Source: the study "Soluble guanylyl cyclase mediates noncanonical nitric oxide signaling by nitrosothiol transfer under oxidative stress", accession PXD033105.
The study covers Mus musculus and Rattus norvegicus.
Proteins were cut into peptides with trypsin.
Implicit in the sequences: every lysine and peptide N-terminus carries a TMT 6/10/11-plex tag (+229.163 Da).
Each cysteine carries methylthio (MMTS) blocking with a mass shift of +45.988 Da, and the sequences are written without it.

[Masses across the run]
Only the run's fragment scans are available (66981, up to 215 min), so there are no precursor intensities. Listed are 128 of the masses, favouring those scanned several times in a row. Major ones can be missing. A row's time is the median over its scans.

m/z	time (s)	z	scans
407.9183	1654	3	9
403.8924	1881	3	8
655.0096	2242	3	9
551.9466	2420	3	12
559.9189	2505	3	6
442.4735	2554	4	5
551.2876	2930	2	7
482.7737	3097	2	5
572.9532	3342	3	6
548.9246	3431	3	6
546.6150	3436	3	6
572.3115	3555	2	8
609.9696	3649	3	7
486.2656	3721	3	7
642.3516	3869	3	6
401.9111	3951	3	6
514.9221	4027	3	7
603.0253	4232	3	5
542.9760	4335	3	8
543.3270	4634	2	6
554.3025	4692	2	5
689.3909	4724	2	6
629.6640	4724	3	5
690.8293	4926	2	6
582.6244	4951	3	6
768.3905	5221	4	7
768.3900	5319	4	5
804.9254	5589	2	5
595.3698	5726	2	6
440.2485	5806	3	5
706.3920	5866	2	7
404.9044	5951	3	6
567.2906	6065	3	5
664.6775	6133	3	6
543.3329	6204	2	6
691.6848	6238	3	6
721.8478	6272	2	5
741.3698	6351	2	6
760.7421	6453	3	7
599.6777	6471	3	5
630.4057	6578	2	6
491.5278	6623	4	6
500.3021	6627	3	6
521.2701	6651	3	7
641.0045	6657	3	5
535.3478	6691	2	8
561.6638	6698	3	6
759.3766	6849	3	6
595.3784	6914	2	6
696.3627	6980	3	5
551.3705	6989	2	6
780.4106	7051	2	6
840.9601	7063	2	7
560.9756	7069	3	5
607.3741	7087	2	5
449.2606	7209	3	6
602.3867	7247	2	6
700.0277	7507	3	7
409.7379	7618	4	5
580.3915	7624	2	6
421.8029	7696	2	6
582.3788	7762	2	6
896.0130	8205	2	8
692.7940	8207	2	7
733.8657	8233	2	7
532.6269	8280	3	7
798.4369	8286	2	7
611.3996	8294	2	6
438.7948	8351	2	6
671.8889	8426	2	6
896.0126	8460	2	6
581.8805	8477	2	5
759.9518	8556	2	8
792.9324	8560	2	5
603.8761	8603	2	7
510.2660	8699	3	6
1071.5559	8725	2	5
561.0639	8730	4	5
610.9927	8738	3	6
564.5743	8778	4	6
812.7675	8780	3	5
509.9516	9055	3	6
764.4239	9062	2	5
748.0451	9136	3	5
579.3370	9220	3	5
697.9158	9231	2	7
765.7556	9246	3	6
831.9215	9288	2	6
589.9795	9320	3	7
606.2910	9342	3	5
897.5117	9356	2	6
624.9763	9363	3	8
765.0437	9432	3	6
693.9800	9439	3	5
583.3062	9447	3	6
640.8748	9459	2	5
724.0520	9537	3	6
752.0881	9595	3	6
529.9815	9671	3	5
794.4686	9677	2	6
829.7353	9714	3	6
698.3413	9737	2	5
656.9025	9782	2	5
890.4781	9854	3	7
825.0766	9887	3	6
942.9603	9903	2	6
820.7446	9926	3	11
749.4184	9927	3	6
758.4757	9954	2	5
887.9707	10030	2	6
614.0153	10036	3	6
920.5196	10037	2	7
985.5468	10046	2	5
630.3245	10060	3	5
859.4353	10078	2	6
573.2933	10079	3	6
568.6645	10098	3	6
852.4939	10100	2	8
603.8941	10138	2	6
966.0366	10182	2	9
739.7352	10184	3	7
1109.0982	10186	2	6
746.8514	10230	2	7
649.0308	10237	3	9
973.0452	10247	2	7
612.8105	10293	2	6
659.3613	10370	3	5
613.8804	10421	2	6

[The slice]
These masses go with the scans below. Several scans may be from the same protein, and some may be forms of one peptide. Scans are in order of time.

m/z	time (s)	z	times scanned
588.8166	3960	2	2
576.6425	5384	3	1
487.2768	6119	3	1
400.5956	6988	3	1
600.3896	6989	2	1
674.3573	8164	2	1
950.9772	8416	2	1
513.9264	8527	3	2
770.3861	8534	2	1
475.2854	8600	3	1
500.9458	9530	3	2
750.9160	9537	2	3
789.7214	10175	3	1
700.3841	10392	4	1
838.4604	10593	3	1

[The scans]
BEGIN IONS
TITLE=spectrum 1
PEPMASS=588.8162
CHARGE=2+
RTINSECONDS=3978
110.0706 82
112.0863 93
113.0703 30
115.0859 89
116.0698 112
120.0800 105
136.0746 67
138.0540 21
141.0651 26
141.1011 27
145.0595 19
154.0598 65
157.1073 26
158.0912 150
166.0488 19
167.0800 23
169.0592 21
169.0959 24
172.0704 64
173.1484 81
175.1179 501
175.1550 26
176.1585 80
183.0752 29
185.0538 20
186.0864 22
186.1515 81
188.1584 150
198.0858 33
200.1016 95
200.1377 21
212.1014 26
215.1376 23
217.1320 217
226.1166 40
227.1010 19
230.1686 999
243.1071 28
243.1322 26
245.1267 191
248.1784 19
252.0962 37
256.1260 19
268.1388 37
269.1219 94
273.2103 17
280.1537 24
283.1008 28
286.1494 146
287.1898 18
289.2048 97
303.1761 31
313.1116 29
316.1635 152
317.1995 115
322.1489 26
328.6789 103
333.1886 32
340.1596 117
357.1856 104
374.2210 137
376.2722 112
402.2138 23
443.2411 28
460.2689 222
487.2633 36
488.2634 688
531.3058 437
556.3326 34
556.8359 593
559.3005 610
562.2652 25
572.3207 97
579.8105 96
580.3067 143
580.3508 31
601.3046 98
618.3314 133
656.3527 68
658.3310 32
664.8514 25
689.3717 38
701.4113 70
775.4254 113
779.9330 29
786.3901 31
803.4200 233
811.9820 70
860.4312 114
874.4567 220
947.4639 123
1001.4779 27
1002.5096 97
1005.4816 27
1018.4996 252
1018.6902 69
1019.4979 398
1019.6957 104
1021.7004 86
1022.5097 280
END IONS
Fragment annotation: 175.1179 [y1] | 303.1761 [y2] | 618.3314 [y5] | 689.3717 [y6] | 860.4312 [y8] | 317.1995 [b1] | 374.2210 [b2] | 488.2634 [b3] | 559.3005 [b4] | 656.3527 [b5] | 803.4200 [b6] | 874.4567 [b7] | 1002.5096 [b8] | 157.1073 [y1-H2O] | 158.0912 [y1-NH3] | 286.1494 [y2-NH3] | 357.1856 [y3-NH3] | 601.3046 [y5-NH3] | 786.3901 [b6-NH3] | 289.2048 [a1] | 460.2689 [a3] | 531.3058 [a4] | 775.4254 [a6] | 579.8105 [parent-H2O++] | 580.3067 [parent-NH3++] | 243.1071 [GNA internal] | 316.1635 [APF internal] | 340.1596 [GNAP internal] | 112.0863 [immonium R-NH3] | 120.0800 [immonium F] | 230.1686 [tag ion]
Best hit: SGNAPFAQR (0.99)
Source protein: Cytochrome c oxidase assembly factor 3 (Coa3, A6HJA1, Rattus norvegicus)

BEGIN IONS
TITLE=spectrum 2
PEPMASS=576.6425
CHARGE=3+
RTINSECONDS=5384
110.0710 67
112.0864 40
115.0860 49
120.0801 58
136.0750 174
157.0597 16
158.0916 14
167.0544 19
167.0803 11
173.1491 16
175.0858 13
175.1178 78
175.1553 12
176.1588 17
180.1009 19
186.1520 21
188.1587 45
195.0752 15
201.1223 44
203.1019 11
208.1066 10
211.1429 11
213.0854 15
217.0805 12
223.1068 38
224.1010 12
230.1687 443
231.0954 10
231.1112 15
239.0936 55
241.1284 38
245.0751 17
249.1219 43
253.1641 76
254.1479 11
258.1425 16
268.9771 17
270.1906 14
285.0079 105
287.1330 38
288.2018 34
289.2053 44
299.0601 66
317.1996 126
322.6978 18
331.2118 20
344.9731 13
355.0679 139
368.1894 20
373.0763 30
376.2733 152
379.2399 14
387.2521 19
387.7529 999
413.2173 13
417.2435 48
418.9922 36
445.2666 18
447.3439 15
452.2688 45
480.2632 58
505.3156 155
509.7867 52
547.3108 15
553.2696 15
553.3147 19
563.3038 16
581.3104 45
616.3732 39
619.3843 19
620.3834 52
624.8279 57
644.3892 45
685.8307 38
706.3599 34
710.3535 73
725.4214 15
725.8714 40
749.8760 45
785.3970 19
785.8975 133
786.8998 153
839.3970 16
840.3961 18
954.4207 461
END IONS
Fragment annotation: 376.2733 [y1] | 505.3156 [y2] | 253.1641 [y2++] | 331.2118 [y3++] | 387.7529 [y4++] | 445.2666 [y5++] | 509.7867 [y6++] | 624.8279 [y8++] | 706.3599 [y9++] | 317.1996 [b1] | 480.2632 [b2] | 581.3104 [b3] | 710.3535 [b4] | 839.3970 [b5] | 954.4207 [b6] | 644.3892 [y3-NH3] | 322.6978 [y3-NH3++] | 379.2399 [y4-NH3++] | 563.3038 [b3-H2O] | 289.2053 [a1] | 452.2688 [a2] | 553.3147 [a3] | 203.1019 [TE-CO internal] | 213.0854 [TE-H2O internal] | 217.0805 [ED-CO internal] | 231.0954 [TE internal] | 245.0751 [ED internal] | 270.1906 [LR internal] | 112.0864 [immonium R-NH3] | 136.0750 [immonium Y] | 230.1687 [tag ion]
Best hit: SYTEEDLREK (0.99)
Source protein: RNA-binding protein 45 (Rbm45, Q8CFD1, Rattus norvegicus)

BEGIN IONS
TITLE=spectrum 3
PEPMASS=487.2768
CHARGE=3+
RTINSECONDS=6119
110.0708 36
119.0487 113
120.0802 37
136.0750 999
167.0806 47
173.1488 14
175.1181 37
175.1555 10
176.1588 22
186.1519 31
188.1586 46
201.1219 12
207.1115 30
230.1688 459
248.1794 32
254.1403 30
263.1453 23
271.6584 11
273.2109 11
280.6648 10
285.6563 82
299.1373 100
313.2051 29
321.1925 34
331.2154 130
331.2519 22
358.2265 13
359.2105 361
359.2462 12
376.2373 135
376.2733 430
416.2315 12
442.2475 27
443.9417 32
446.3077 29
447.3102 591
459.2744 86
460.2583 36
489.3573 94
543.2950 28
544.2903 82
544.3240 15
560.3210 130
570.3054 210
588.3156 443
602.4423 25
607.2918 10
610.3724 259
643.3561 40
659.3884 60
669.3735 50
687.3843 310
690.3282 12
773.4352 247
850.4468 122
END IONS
Fragment annotation: 376.2733 [y1] | 447.3102 [y2] | 610.3724 [y3] | 773.4352 [y4] | 359.2105 [b1] | 588.3156 [b3] | 687.3843 [b4] | 850.4468 [b5] | 359.2462 [y1-NH3] | 570.3054 [b3-H2O] | 669.3735 [b4-H2O] | 331.2154 [a1] | 459.2744 [a2] | 560.3210 [a3] | 659.3884 [a4] | 201.1219 [TV internal] | 136.0750 [immonium Y] | 230.1688 [tag ion]
Best hit: EQTVYYAK (0.90) / ETQVYYAK (0.10)
Source protein: Mitochondrial-processing peptidase subunit beta (Pmpcb, Q03346, Rattus norvegicus)

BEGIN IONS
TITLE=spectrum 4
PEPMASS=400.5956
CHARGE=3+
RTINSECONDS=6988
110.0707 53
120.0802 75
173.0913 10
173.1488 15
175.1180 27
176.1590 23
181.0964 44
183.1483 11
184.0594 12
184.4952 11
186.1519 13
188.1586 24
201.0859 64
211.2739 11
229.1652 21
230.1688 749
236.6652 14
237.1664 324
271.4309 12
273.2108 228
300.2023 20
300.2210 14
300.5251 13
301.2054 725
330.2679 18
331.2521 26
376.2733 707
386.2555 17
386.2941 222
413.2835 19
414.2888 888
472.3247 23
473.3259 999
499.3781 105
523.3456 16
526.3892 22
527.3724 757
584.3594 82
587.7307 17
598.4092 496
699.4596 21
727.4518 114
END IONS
Fragment annotation: 376.2733 [y1] | 473.3259 [y2] | 237.1664 [y2++] | 301.2054 [b1] | 414.2888 [b2] | 527.3724 [b3] | 598.4092 [b4] | 727.4518 [b5] | 584.3594 [y3-H2O] | 273.2108 [a1] | 386.2941 [a2] | 499.3781 [a3] | 699.4596 [a5] | 173.0913 [AE-CO internal] | 201.0859 [AE internal] | 230.1688 [tag ion]
Best hit: ALLAEPK (0.99)
Source protein: RNA-binding protein 45 (Rbm45, Q8CFD1, Rattus norvegicus)

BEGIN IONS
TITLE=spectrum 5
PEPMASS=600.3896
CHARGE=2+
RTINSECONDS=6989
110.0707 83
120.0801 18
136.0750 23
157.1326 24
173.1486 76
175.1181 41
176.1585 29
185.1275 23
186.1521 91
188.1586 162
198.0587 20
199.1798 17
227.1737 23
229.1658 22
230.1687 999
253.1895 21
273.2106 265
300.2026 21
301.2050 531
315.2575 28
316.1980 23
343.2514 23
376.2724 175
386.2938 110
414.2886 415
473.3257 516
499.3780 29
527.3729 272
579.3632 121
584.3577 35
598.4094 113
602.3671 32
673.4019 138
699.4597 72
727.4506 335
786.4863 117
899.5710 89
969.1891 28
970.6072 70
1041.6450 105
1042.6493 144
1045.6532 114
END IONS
Same neutral mass as scan 4, in a different charge state and at about the same time. Shared peaks include that scan's b1, b2, b3, b4, b5, y1 and y2.
Fragment annotation: 376.2724 [y1] | 473.3257 [y2] | 602.3671 [y3] | 673.4019 [y4] | 786.4863 [y5] | 899.5710 [y6] | 301.2050 [b1] | 414.2886 [b2] | 527.3729 [b3] | 598.4094 [b4] | 727.4506 [b5] | 584.3577 [y3-H2O] | 273.2106 [a1] | 386.2938 [a2] | 499.3780 [a3] | 699.4597 [a5] | 157.1326 [LA-CO internal] | 185.1275 [LA internal] | 199.1798 [LL-CO internal] | 227.1737 [LL internal] | 230.1687 [tag ion]
Best hit: ALLAEPK (0.99)
Source protein: RNA-binding protein 45 (Rbm45, Q8CFD1, Rattus norvegicus)

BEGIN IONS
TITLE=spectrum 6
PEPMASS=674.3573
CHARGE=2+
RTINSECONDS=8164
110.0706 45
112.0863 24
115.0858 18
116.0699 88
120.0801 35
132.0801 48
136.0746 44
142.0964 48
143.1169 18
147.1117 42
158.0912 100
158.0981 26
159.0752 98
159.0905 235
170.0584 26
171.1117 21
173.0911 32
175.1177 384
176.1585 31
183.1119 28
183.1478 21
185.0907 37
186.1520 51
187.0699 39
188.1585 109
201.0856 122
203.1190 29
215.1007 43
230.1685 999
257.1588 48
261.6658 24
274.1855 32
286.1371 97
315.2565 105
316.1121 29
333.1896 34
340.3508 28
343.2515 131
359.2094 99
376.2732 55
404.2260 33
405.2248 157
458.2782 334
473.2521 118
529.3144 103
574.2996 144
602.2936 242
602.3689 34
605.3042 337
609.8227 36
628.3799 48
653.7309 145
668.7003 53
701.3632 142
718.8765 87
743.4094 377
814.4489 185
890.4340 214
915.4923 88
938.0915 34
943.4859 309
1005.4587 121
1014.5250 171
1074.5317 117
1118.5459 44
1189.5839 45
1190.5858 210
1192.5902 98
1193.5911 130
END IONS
Fragment annotation: 175.1177 [y1] | 274.1855 [y2] | 405.2248 [y3] | 605.3042 [y5] | 890.4340 [y8] | 1005.4587 [y9] | 343.2515 [b1] | 458.2782 [b2] | 529.3144 [b3] | 628.3799 [b4] | 743.4094 [b5] | 814.4489 [b6] | 943.4859 [b7] | 1074.5317 [b8] | 158.0912 [y1-NH3] | 257.1588 [y2-NH3] | 315.2565 [a1] | 915.4923 [a7] | 143.1169 [AV-CO internal] | 159.0752 [DA-CO internal] | 171.1117 [AV internal] | 173.0911 [AE-CO internal] | 187.0699 [DA internal] | 201.0856 [AE internal] | 215.1007 [VD internal] | 286.1371 [DAV internal] | 316.1121 [DAE internal] | 112.0863 [immonium R-NH3] | 230.1685 [tag ion]
Best hit: IDAVDAEMVR (0.99)
Source protein: Mitochondrial-processing peptidase subunit beta (Pmpcb, Q03346, Rattus norvegicus)

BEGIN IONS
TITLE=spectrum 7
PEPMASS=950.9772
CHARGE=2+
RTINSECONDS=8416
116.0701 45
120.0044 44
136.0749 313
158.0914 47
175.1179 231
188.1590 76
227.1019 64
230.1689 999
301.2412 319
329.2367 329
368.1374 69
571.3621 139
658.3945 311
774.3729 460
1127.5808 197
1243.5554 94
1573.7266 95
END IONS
Fragment annotation: 175.1179 [y1] | 774.3729 [y6] | 1243.5554 [y10] | 329.2367 [b1] | 571.3621 [b3] | 658.3945 [b4] | 1127.5808 [b8] | 158.0914 [y1-NH3] | 301.2412 [a1] | 227.1019 [PE internal] | 136.0749 [immonium Y] | 230.1689 [tag ion]
Best hit: VLESPEQDYYSSVR (0.90)
Source protein: RNA-binding protein 45 (Rbm45, Q8CFD1, Rattus norvegicus)

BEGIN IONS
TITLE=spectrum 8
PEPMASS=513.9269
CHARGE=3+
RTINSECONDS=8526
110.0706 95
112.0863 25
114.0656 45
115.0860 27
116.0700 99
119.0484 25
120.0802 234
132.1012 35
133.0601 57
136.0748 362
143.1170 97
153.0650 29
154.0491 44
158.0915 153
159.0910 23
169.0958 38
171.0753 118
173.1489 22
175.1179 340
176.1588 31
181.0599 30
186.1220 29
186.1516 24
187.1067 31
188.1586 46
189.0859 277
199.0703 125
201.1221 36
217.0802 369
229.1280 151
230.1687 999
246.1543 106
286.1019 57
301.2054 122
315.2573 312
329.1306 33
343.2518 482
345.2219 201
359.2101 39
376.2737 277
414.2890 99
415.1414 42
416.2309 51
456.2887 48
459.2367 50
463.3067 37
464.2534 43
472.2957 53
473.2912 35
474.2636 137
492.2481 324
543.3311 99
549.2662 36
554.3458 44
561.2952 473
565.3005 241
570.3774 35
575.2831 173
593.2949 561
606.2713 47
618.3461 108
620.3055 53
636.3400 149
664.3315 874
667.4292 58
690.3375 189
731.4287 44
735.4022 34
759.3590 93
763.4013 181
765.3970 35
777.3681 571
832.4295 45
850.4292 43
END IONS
Fragment annotation: 175.1179 [y1] | 246.1543 [y2] | 345.2219 [y3] | 474.2636 [y4] | 561.2952 [y5] | 690.3375 [y6] | 777.3681 [y7] | 343.2518 [b1] | 492.2481 [b2] | 593.2949 [b3] | 664.3315 [b4] | 763.4013 [b5] | 850.4292 [b6] | 158.0915 [y1-NH3] | 229.1280 [y2-NH3] | 759.3590 [y7-H2O] | 575.2831 [b3-H2O] | 315.2573 [a1] | 464.2534 [a2] | 565.3005 [a3] | 636.3400 [a4] | 735.4022 [a5] | 169.0958 [VS-H2O internal] | 187.1067 [VS internal] | 189.0859 [SE-CO internal] | 199.0703 [SE-H2O internal] | 217.0802 [SE internal] | 112.0863 [immonium R-NH3] | 230.1687 [tag ion]
Best hit: LCTAVSESEVAR (0.99)
Source protein: Mitochondrial-processing peptidase subunit beta (Pmpcb, Q03346, Rattus norvegicus)

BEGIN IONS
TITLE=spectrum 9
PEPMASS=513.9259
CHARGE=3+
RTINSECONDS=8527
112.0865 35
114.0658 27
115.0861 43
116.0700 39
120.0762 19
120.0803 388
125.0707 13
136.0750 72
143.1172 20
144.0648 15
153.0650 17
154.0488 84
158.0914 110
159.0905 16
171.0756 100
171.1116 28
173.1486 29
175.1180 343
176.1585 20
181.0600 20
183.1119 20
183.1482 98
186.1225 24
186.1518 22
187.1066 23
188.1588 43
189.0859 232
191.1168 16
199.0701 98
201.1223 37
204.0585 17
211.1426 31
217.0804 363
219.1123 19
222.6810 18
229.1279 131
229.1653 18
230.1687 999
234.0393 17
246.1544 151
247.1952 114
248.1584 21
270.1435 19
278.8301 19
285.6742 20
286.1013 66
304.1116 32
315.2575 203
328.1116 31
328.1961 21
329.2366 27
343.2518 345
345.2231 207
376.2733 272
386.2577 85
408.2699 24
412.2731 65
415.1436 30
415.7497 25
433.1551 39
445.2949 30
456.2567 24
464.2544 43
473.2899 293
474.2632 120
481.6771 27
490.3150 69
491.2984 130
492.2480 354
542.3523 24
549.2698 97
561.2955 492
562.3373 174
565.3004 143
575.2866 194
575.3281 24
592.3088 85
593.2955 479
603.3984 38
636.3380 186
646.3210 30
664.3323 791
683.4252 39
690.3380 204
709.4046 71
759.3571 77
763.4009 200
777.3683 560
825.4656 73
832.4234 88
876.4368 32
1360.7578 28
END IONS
The same precursor as scan 8 and at about the same time. Shared peaks include that scan's b5, y1, y2, y3, y4, y5, y6 and y7.
Fragment annotation: 175.1180 [y1] | 246.1544 [y2] | 345.2231 [y3] | 474.2632 [y4] | 561.2955 [y5] | 690.3380 [y6] | 777.3683 [y7] | 876.4368 [y8] | 343.2518 [b1] | 492.2480 [b2] | 593.2955 [b3] | 664.3323 [b4] | 763.4009 [b5] | 158.0914 [y1-NH3] | 229.1279 [y2-NH3] | 328.1961 [y3-NH3] | 456.2567 [y4-H2O] | 759.3571 [y7-H2O] | 575.2866 [b3-H2O] | 646.3210 [b4-H2O] | 832.4234 [b6-H2O] | 315.2575 [a1] | 464.2544 [a2] | 565.3004 [a3] | 636.3380 [a4] | 143.1172 [AV-CO internal] | 171.1116 [AV internal] | 187.1066 [VS internal] | 189.0859 [SE-CO internal] | 199.0701 [SE-H2O internal] | 217.0804 [SE internal] | 286.1013 [SES-H2O internal] | 304.1116 [SES internal] | 433.1551 [SESE internal] | 112.0865 [immonium R-NH3] | 230.1687 [tag ion]
Best hit: LCTAVSESEVAR (0.99)
Source protein: Mitochondrial-processing peptidase subunit beta (Pmpcb, Q03346, Rattus norvegicus)

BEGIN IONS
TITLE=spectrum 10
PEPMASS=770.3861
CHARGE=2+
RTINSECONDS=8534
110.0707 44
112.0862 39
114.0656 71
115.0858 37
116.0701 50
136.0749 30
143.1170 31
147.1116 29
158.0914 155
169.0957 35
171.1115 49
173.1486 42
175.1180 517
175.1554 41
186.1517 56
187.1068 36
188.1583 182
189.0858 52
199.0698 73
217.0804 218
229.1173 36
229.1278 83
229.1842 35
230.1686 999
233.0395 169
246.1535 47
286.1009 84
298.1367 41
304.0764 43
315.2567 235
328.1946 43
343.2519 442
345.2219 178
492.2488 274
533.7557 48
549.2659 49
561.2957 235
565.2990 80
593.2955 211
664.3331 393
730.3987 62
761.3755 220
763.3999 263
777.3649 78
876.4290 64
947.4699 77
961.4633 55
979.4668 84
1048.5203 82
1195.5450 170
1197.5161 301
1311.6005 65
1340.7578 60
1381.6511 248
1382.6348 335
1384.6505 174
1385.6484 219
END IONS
The same neutral mass as scan 8, in a different charge state and at about the same time. The peaks in common include scan 8's b3, b4, b5, y1, y2, y3, y5 and y7.
Fragment annotation: 175.1180 [y1] | 246.1535 [y2] | 345.2219 [y3] | 561.2957 [y5] | 777.3649 [y7] | 876.4290 [y8] | 947.4699 [y9] | 1048.5203 [y10] | 1197.5161 [y11] | 343.2519 [b1] | 492.2488 [b2] | 593.2955 [b3] | 664.3331 [b4] | 763.3999 [b5] | 979.4668 [b7] | 1195.5450 [b9] | 158.0914 [y1-NH3] | 229.1278 [y2-NH3] | 328.1946 [y3-NH3] | 961.4633 [b7-H2O] | 315.2567 [a1] | 565.2990 [a3] | 761.3755 [parent-H2O++] | 143.1170 [AV-CO internal] | 169.0957 [VS-H2O internal] | 171.1115 [AV internal] | 187.1068 [VS internal] | 189.0858 [SE-CO internal] | 199.0698 [SE-H2O internal] | 217.0804 [SE internal] | 229.1173 [EV internal] | 112.0862 [immonium R-NH3] | 230.1686 [tag ion]
Best hit: LCTAVSESEVAR (0.99)
Source protein: Mitochondrial-processing peptidase subunit beta (Pmpcb, Q03346, Rattus norvegicus)

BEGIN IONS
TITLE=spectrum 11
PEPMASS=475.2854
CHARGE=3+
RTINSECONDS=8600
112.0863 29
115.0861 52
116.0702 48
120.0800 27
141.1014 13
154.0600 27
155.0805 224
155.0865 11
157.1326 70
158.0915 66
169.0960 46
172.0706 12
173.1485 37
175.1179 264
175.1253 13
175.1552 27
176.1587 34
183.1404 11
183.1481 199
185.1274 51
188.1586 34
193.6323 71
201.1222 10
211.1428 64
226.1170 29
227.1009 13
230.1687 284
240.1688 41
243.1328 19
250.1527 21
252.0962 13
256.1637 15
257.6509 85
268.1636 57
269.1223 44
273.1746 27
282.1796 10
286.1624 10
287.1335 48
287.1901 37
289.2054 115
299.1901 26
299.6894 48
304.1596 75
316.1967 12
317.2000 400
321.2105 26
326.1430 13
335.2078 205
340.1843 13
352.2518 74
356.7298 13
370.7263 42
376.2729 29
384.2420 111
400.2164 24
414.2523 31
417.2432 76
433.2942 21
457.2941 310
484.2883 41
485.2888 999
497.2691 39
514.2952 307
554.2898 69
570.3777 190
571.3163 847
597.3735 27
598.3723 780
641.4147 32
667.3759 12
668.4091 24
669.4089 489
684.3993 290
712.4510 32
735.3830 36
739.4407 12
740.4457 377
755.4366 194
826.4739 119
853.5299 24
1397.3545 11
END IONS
Fragment annotation: 175.1179 [y1] | 304.1596 [y2] | 417.2432 [y3] | 514.2952 [y4] | 257.6509 [y4++] | 571.3163 [y5] | 286.1624 [y5++] | 684.3993 [y6] | 755.4366 [y7] | 826.4739 [y8] | 317.2000 [b1] | 414.2523 [b2] | 485.2888 [b3] | 598.3723 [b4] | 669.4089 [b5] | 740.4457 [b6] | 853.5299 [b7] | 158.0915 [y1-NH3] | 287.1335 [y2-NH3] | 400.2164 [y3-NH3] | 497.2691 [y4-NH3] | 554.2898 [y5-NH3] | 667.3759 [y6-NH3] | 289.2054 [a1] | 457.2941 [a3] | 570.3777 [a4] | 641.4147 [a5] | 712.4510 [a6] | 141.1014 [PA-CO internal] | 155.0805 [GP internal] | 157.1326 [AI-CO internal] | 169.0960 [PA internal] | 183.1481 [PI-CO internal] | 185.1274 [AI internal] | 211.1428 [PI internal] | 243.1328 [IE internal] | 256.1637 [AIA internal] | 268.1636 [LGP internal] | 282.1796 [PAI internal] | 340.1843 [PIE internal] | 112.0863 [immonium R-NH3] | 230.1687 [tag ion]
Best hit: SPAIAALGPIER (0.99)
Source protein: Mitochondrial-processing peptidase subunit beta (Pmpcb, Q03346, Rattus norvegicus)

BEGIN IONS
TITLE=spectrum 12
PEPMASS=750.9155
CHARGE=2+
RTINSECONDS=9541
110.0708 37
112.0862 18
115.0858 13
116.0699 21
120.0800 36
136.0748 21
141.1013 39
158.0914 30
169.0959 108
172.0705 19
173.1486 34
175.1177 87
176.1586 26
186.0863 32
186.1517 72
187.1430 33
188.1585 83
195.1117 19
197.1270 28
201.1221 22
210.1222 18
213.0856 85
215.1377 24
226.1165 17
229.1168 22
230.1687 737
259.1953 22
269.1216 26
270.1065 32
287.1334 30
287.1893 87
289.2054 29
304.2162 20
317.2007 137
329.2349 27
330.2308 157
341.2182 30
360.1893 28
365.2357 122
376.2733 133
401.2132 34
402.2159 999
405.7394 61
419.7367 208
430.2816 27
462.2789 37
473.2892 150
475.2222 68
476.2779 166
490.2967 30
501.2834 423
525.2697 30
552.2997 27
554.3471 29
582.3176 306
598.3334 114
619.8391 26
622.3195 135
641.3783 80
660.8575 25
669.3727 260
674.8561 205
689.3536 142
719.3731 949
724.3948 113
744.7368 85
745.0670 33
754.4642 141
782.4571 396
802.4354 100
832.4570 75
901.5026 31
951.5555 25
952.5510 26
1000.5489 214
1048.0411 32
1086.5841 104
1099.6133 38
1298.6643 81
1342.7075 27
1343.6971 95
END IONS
Fragment annotation: 376.2733 [y1] | 525.2697 [y2] | 622.3195 [y3] | 719.3731 [y4] | 832.4570 [y5] | 1000.5489 [y7] | 1099.6133 [y8] | 287.1893 [b1] | 402.2159 [b2] | 501.2834 [b3] | 598.3334 [b4] | 669.3727 [b5] | 782.4571 [b6] | 259.1953 [a1] | 473.2892 [a3] | 641.3783 [a5] | 754.4642 [a6] | 141.1013 [PA-CO internal] | 169.0959 [PA internal] | 195.1117 [PP internal] | 197.1270 [VP internal] | 230.1687 [tag ion]
Best hit: GDVPALPPCK (0.99)
Source protein: Mitochondrial-processing peptidase subunit beta (Pmpcb, Q03346, Rattus norvegicus)

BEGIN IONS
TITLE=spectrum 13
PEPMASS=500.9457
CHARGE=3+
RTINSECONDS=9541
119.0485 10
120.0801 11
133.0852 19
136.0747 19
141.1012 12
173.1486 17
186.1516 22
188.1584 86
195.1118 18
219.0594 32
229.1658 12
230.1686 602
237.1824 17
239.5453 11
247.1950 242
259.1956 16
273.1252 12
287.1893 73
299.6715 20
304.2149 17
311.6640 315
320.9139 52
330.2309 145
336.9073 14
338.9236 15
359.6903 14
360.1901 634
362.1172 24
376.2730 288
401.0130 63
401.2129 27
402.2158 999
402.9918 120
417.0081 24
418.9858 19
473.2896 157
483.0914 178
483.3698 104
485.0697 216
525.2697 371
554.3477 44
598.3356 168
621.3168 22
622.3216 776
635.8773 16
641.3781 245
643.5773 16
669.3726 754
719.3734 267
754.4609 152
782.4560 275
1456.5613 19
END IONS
Same neutral mass as scan 12, at another charge and at about the same time. Recurring here: that scan's b2, b4, b5, b6, y1, y2, y3 and y4.
Fragment annotation: 376.2730 [y1] | 525.2697 [y2] | 622.3216 [y3] | 311.6640 [y3++] | 719.3734 [y4] | 360.1901 [y4++] | 287.1893 [b1] | 402.2158 [b2] | 598.3356 [b4] | 669.3726 [b5] | 782.4560 [b6] | 259.1956 [a1] | 473.2896 [a3] | 641.3781 [a5] | 754.4609 [a6] | 195.1118 [PP internal] | 230.1686 [tag ion]
Best hit: GDVPALPPCK (0.99)
Source protein: Mitochondrial-processing peptidase subunit beta (Pmpcb, Q03346, Rattus norvegicus)

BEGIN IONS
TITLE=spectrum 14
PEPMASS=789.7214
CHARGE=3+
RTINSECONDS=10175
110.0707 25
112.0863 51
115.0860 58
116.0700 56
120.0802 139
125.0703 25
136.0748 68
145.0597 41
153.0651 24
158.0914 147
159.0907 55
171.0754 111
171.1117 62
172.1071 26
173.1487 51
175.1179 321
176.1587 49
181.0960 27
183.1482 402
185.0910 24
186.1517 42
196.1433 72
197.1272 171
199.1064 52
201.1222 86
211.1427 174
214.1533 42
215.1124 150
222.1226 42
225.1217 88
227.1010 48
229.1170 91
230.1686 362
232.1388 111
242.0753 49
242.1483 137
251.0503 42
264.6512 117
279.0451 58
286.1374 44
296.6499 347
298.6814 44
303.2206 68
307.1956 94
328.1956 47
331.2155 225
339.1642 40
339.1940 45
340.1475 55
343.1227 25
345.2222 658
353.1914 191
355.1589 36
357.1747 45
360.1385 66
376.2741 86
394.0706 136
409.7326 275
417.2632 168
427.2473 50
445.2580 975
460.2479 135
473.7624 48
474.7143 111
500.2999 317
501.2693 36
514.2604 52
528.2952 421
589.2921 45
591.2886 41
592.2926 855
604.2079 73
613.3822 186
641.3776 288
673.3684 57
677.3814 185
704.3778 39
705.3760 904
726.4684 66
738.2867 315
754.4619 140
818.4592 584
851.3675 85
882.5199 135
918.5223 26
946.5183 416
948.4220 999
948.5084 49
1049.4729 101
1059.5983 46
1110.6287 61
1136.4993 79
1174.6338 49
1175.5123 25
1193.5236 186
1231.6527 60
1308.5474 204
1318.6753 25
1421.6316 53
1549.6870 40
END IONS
Fragment annotation: 175.1179 [y1] | 232.1388 [y2] | 345.2222 [y3] | 460.2479 [y4] | 589.2921 [y5] | 738.2867 [y6] | 851.3675 [y7] | 948.4220 [y8] | 474.7143 [y8++] | 1049.4729 [y9] | 1136.4993 [y10] | 1193.5236 [y11] | 1308.5474 [y12] | 1421.6316 [y13] | 1549.6870 [y14] | 331.2155 [b1] | 445.2580 [b2] | 592.2926 [b3] | 705.3760 [b4] | 818.4592 [b5] | 946.5183 [b6] | 1059.5983 [b7] | 1174.6338 [b8] | 1231.6527 [b9] | 1318.6753 [b10] | 158.0914 [y1-NH3] | 215.1124 [y2-NH3] | 328.1956 [y3-NH3] | 1175.5123 [y11-H2O] | 427.2473 [b2-H2O] | 528.2952 [b3-CH4SO] | 641.3776 [b4-CH4SO] | 754.4619 [b5-CH4SO] | 882.5199 [b6-CH4SO] | 1110.6287 [b8-CH4SO] | 303.2206 [a1] | 417.2632 [a2] | 677.3814 [a4] | 918.5223 [a6] | 145.0597 [GS internal] | 171.1117 [IG internal] | 181.0960 [TP-H2O internal] | 183.1482 [PI-CO internal] | 199.1064 [TP internal] | 201.1222 [LD-CO internal] | 211.1427 [PI internal] | 214.1533 [LQ-CO internal] | 229.1170 [LD internal] | 242.1483 [LQ internal] | 251.0503 [CE-CO internal] | 279.0451 [CE internal] | 286.1374 [LDG internal] | 357.1747 [QLD internal] | 360.1385 [PIC internal] | 394.0706 [CED internal] | 604.2079 [PICED internal] | 112.0863 [immonium R-NH3] | 230.1686 [tag ion]
Best hit: TNM[+15.9949]LLQLDGSTPICEDIGR (0.99)
Source protein: Mitochondrial-processing peptidase subunit beta (Pmpcb, Q03346, Rattus norvegicus)

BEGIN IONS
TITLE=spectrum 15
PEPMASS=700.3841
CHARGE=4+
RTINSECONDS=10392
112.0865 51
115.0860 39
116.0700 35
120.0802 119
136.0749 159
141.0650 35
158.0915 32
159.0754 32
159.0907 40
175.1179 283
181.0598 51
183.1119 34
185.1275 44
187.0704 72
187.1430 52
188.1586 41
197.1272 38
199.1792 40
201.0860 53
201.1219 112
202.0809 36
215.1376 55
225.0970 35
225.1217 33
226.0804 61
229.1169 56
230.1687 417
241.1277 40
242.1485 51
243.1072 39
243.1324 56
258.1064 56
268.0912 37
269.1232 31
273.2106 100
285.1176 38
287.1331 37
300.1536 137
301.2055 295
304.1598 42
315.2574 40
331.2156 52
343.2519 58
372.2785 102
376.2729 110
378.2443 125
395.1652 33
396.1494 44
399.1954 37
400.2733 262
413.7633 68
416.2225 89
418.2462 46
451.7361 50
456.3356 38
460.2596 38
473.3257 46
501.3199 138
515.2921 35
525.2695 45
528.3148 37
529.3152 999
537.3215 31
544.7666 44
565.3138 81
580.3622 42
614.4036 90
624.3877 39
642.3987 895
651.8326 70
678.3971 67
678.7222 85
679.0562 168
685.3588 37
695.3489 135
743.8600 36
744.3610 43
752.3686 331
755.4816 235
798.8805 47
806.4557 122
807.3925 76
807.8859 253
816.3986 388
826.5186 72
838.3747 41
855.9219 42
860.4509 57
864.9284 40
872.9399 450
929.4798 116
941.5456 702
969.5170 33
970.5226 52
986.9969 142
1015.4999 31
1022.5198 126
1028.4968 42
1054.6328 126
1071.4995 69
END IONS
Fragment annotation: 175.1179 [y1] | 304.1598 [y2] | 460.2596 [y3] | 451.7361 [y7++] | 544.7666 [y9++] | 651.8326 [y11++] | 695.3489 [y12++] | 752.3686 [y13++] | 816.3986 [y14++] | 872.9399 [y15++] | 929.4798 [y16++] | 986.9969 [y17++] | 1022.5198 [y18++] | 301.2055 [b1] | 400.2733 [b2] | 529.3152 [b3] | 642.3987 [b4] | 755.4816 [b5] | 826.5186 [b6] | 941.5456 [b7] | 1054.6328 [b8] | 158.0915 [y1-NH3] | 287.1331 [y2-NH3] | 685.3588 [y5-NH3] | 1071.4995 [y9-NH3] | 743.8600 [y13-NH3++] | 807.3925 [y14-H2O++] | 807.8859 [y14-NH3++] | 624.3877 [b4-H2O] | 273.2106 [a1] | 372.2785 [a2] | 501.3199 [a3] | 614.4036 [a4] | 159.0754 [AD-CO internal] | 185.1275 [LA internal] | 187.0704 [AD internal] | 187.1430 [TL-CO internal] | 197.1272 [TL-H2O internal] | 201.0860 [EA internal] | 201.1219 [VE-CO internal] | 202.0809 [NS internal] | 215.1376 [TL internal] | 225.1217 [EI-H2O internal] | 229.1169 [VE internal] | 242.1485 [IQ internal] | 243.1072 [QN internal] | 243.1324 [EI internal] | 258.1064 [GEA internal] | 300.1536 [LAD internal] | 112.0865 [immonium R-NH3] | 230.1687 [tag ion] | 744.3610 [y13-NH3++ 13C]
Best hit: AVEILADIIQNSTLGEAEIERER (0.90)
Source protein: Mitochondrial-processing peptidase subunit beta (Pmpcb, Q03346, Rattus norvegicus)

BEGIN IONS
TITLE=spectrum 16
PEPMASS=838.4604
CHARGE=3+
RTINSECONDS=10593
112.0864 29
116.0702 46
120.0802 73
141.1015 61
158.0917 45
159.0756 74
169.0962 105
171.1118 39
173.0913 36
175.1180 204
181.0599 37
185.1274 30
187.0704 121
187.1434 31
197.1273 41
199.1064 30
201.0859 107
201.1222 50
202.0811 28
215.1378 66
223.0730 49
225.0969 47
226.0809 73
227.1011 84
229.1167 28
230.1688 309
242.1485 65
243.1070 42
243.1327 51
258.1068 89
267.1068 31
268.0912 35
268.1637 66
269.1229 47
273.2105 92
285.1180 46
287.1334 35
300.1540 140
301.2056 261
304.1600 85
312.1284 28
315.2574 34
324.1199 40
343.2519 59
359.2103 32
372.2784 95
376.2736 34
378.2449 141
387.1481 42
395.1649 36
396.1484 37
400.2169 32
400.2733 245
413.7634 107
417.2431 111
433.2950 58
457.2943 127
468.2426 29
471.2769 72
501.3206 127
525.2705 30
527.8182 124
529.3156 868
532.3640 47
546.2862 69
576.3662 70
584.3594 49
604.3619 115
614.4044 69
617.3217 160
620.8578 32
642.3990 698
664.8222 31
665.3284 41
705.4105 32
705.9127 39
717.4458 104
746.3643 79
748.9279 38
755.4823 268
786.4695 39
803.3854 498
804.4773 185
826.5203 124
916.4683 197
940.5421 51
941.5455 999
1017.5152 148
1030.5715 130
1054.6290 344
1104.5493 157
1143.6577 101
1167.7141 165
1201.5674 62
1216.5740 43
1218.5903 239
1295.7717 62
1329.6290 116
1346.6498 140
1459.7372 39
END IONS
Relative to scan 15, the neutral mass is about 285.15 Da lighter. Recurring here: that scan's b3, b4, b5, b6, b7, b8, y1 and y2.
Fragment annotation: 175.1180 [y1] | 304.1600 [y2] | 417.2431 [y3] | 546.2862 [y4] | 617.3217 [y5] | 746.3643 [y6] | 803.3854 [y7] | 916.4683 [y8] | 1017.5152 [y9] | 1104.5493 [y10] | 1218.5903 [y11] | 1346.6498 [y12] | 1459.7372 [y13] | 301.2056 [b1] | 400.2733 [b2] | 529.3156 [b3] | 642.3990 [b4] | 755.4823 [b5] | 826.5203 [b6] | 941.5455 [b7] | 1054.6290 [b8] | 1167.7141 [b9] | 1295.7717 [b10] | 158.0917 [y1-NH3] | 287.1334 [y2-NH3] | 400.2169 [y3-NH3] | 1201.5674 [y11-NH3] | 1329.6290 [y12-NH3] | 664.8222 [y12-H2O++] | 273.2105 [a1] | 372.2784 [a2] | 501.3206 [a3] | 614.4044 [a4] | 159.0756 [AD-CO internal] | 171.1118 [LG internal] | 173.0913 [EA-CO internal] | 185.1274 [LA internal] | 187.0704 [AD internal] | 187.1434 [TL-CO internal] | 197.1273 [TL-H2O internal] | 201.0859 [EA internal] | 201.1222 [VE-CO internal] | 202.0811 [NS internal] | 215.1378 [TL internal] | 229.1167 [VE internal] | 242.1485 [IQ internal] | 243.1070 [QN internal] | 243.1327 [EI internal] | 258.1068 [GEA internal] | 300.1540 [LAD internal] | 387.1481 [GEAE internal] | 112.0864 [immonium R-NH3] | 230.1688 [tag ion] | 665.3284 [y12-H2O++ 13C]
Best hit: AVEILADIIQNSTLGEAEIER (0.99)
Source protein: Mitochondrial-processing peptidase subunit beta (Pmpcb, Q03346, Rattus norvegicus)

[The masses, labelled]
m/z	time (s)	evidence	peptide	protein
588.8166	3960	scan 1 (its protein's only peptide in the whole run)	SGNAPFAQR	Coa3 (rests on one peptide)
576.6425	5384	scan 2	SYTEEDLREK	Rbm45
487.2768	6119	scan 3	EQTVYYAK	Pmpcb
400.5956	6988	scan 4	ALLAEPK	Rbm45
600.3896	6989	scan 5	ALLAEPK	Rbm45
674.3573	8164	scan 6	IDAVDAEMVR	Pmpcb
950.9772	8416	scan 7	VLESPEQDYYSSVR	Rbm45
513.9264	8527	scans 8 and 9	LCTAVSESEVAR	Pmpcb
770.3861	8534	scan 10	LCTAVSESEVAR	Pmpcb
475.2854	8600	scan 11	SPAIAALGPIER	Pmpcb
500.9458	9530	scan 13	GDVPALPPCK	Pmpcb
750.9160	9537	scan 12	GDVPALPPCK	Pmpcb
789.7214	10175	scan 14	TNM[+15.9949]LLQLDGSTPICEDIGR	Pmpcb
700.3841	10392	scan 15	AVEILADIIQNSTLGEAEIERER	Pmpcb
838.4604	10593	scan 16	AVEILADIIQNSTLGEAEIER	Pmpcb

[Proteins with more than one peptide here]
- Scans 2, 4, 5 and 7: 3 peptides of RNA-binding protein 45 (Rbm45, Q8CFD1, Rattus norvegicus). These scans cover residues 130-139, 187-193 and 196-209 of its 476 residues.
- Scans 3, 6, 8, 9, 10, 11, 12, 13, 14, 15 and 16: 8 peptides of Mitochondrial-processing peptidase subunit beta (Pmpcb, Q03346, Rattus norvegicus). These scans cover residues 137-144, 153-175, 269-278, 388-399, 406-424, 442-451 and 462-473 of its 489 residues.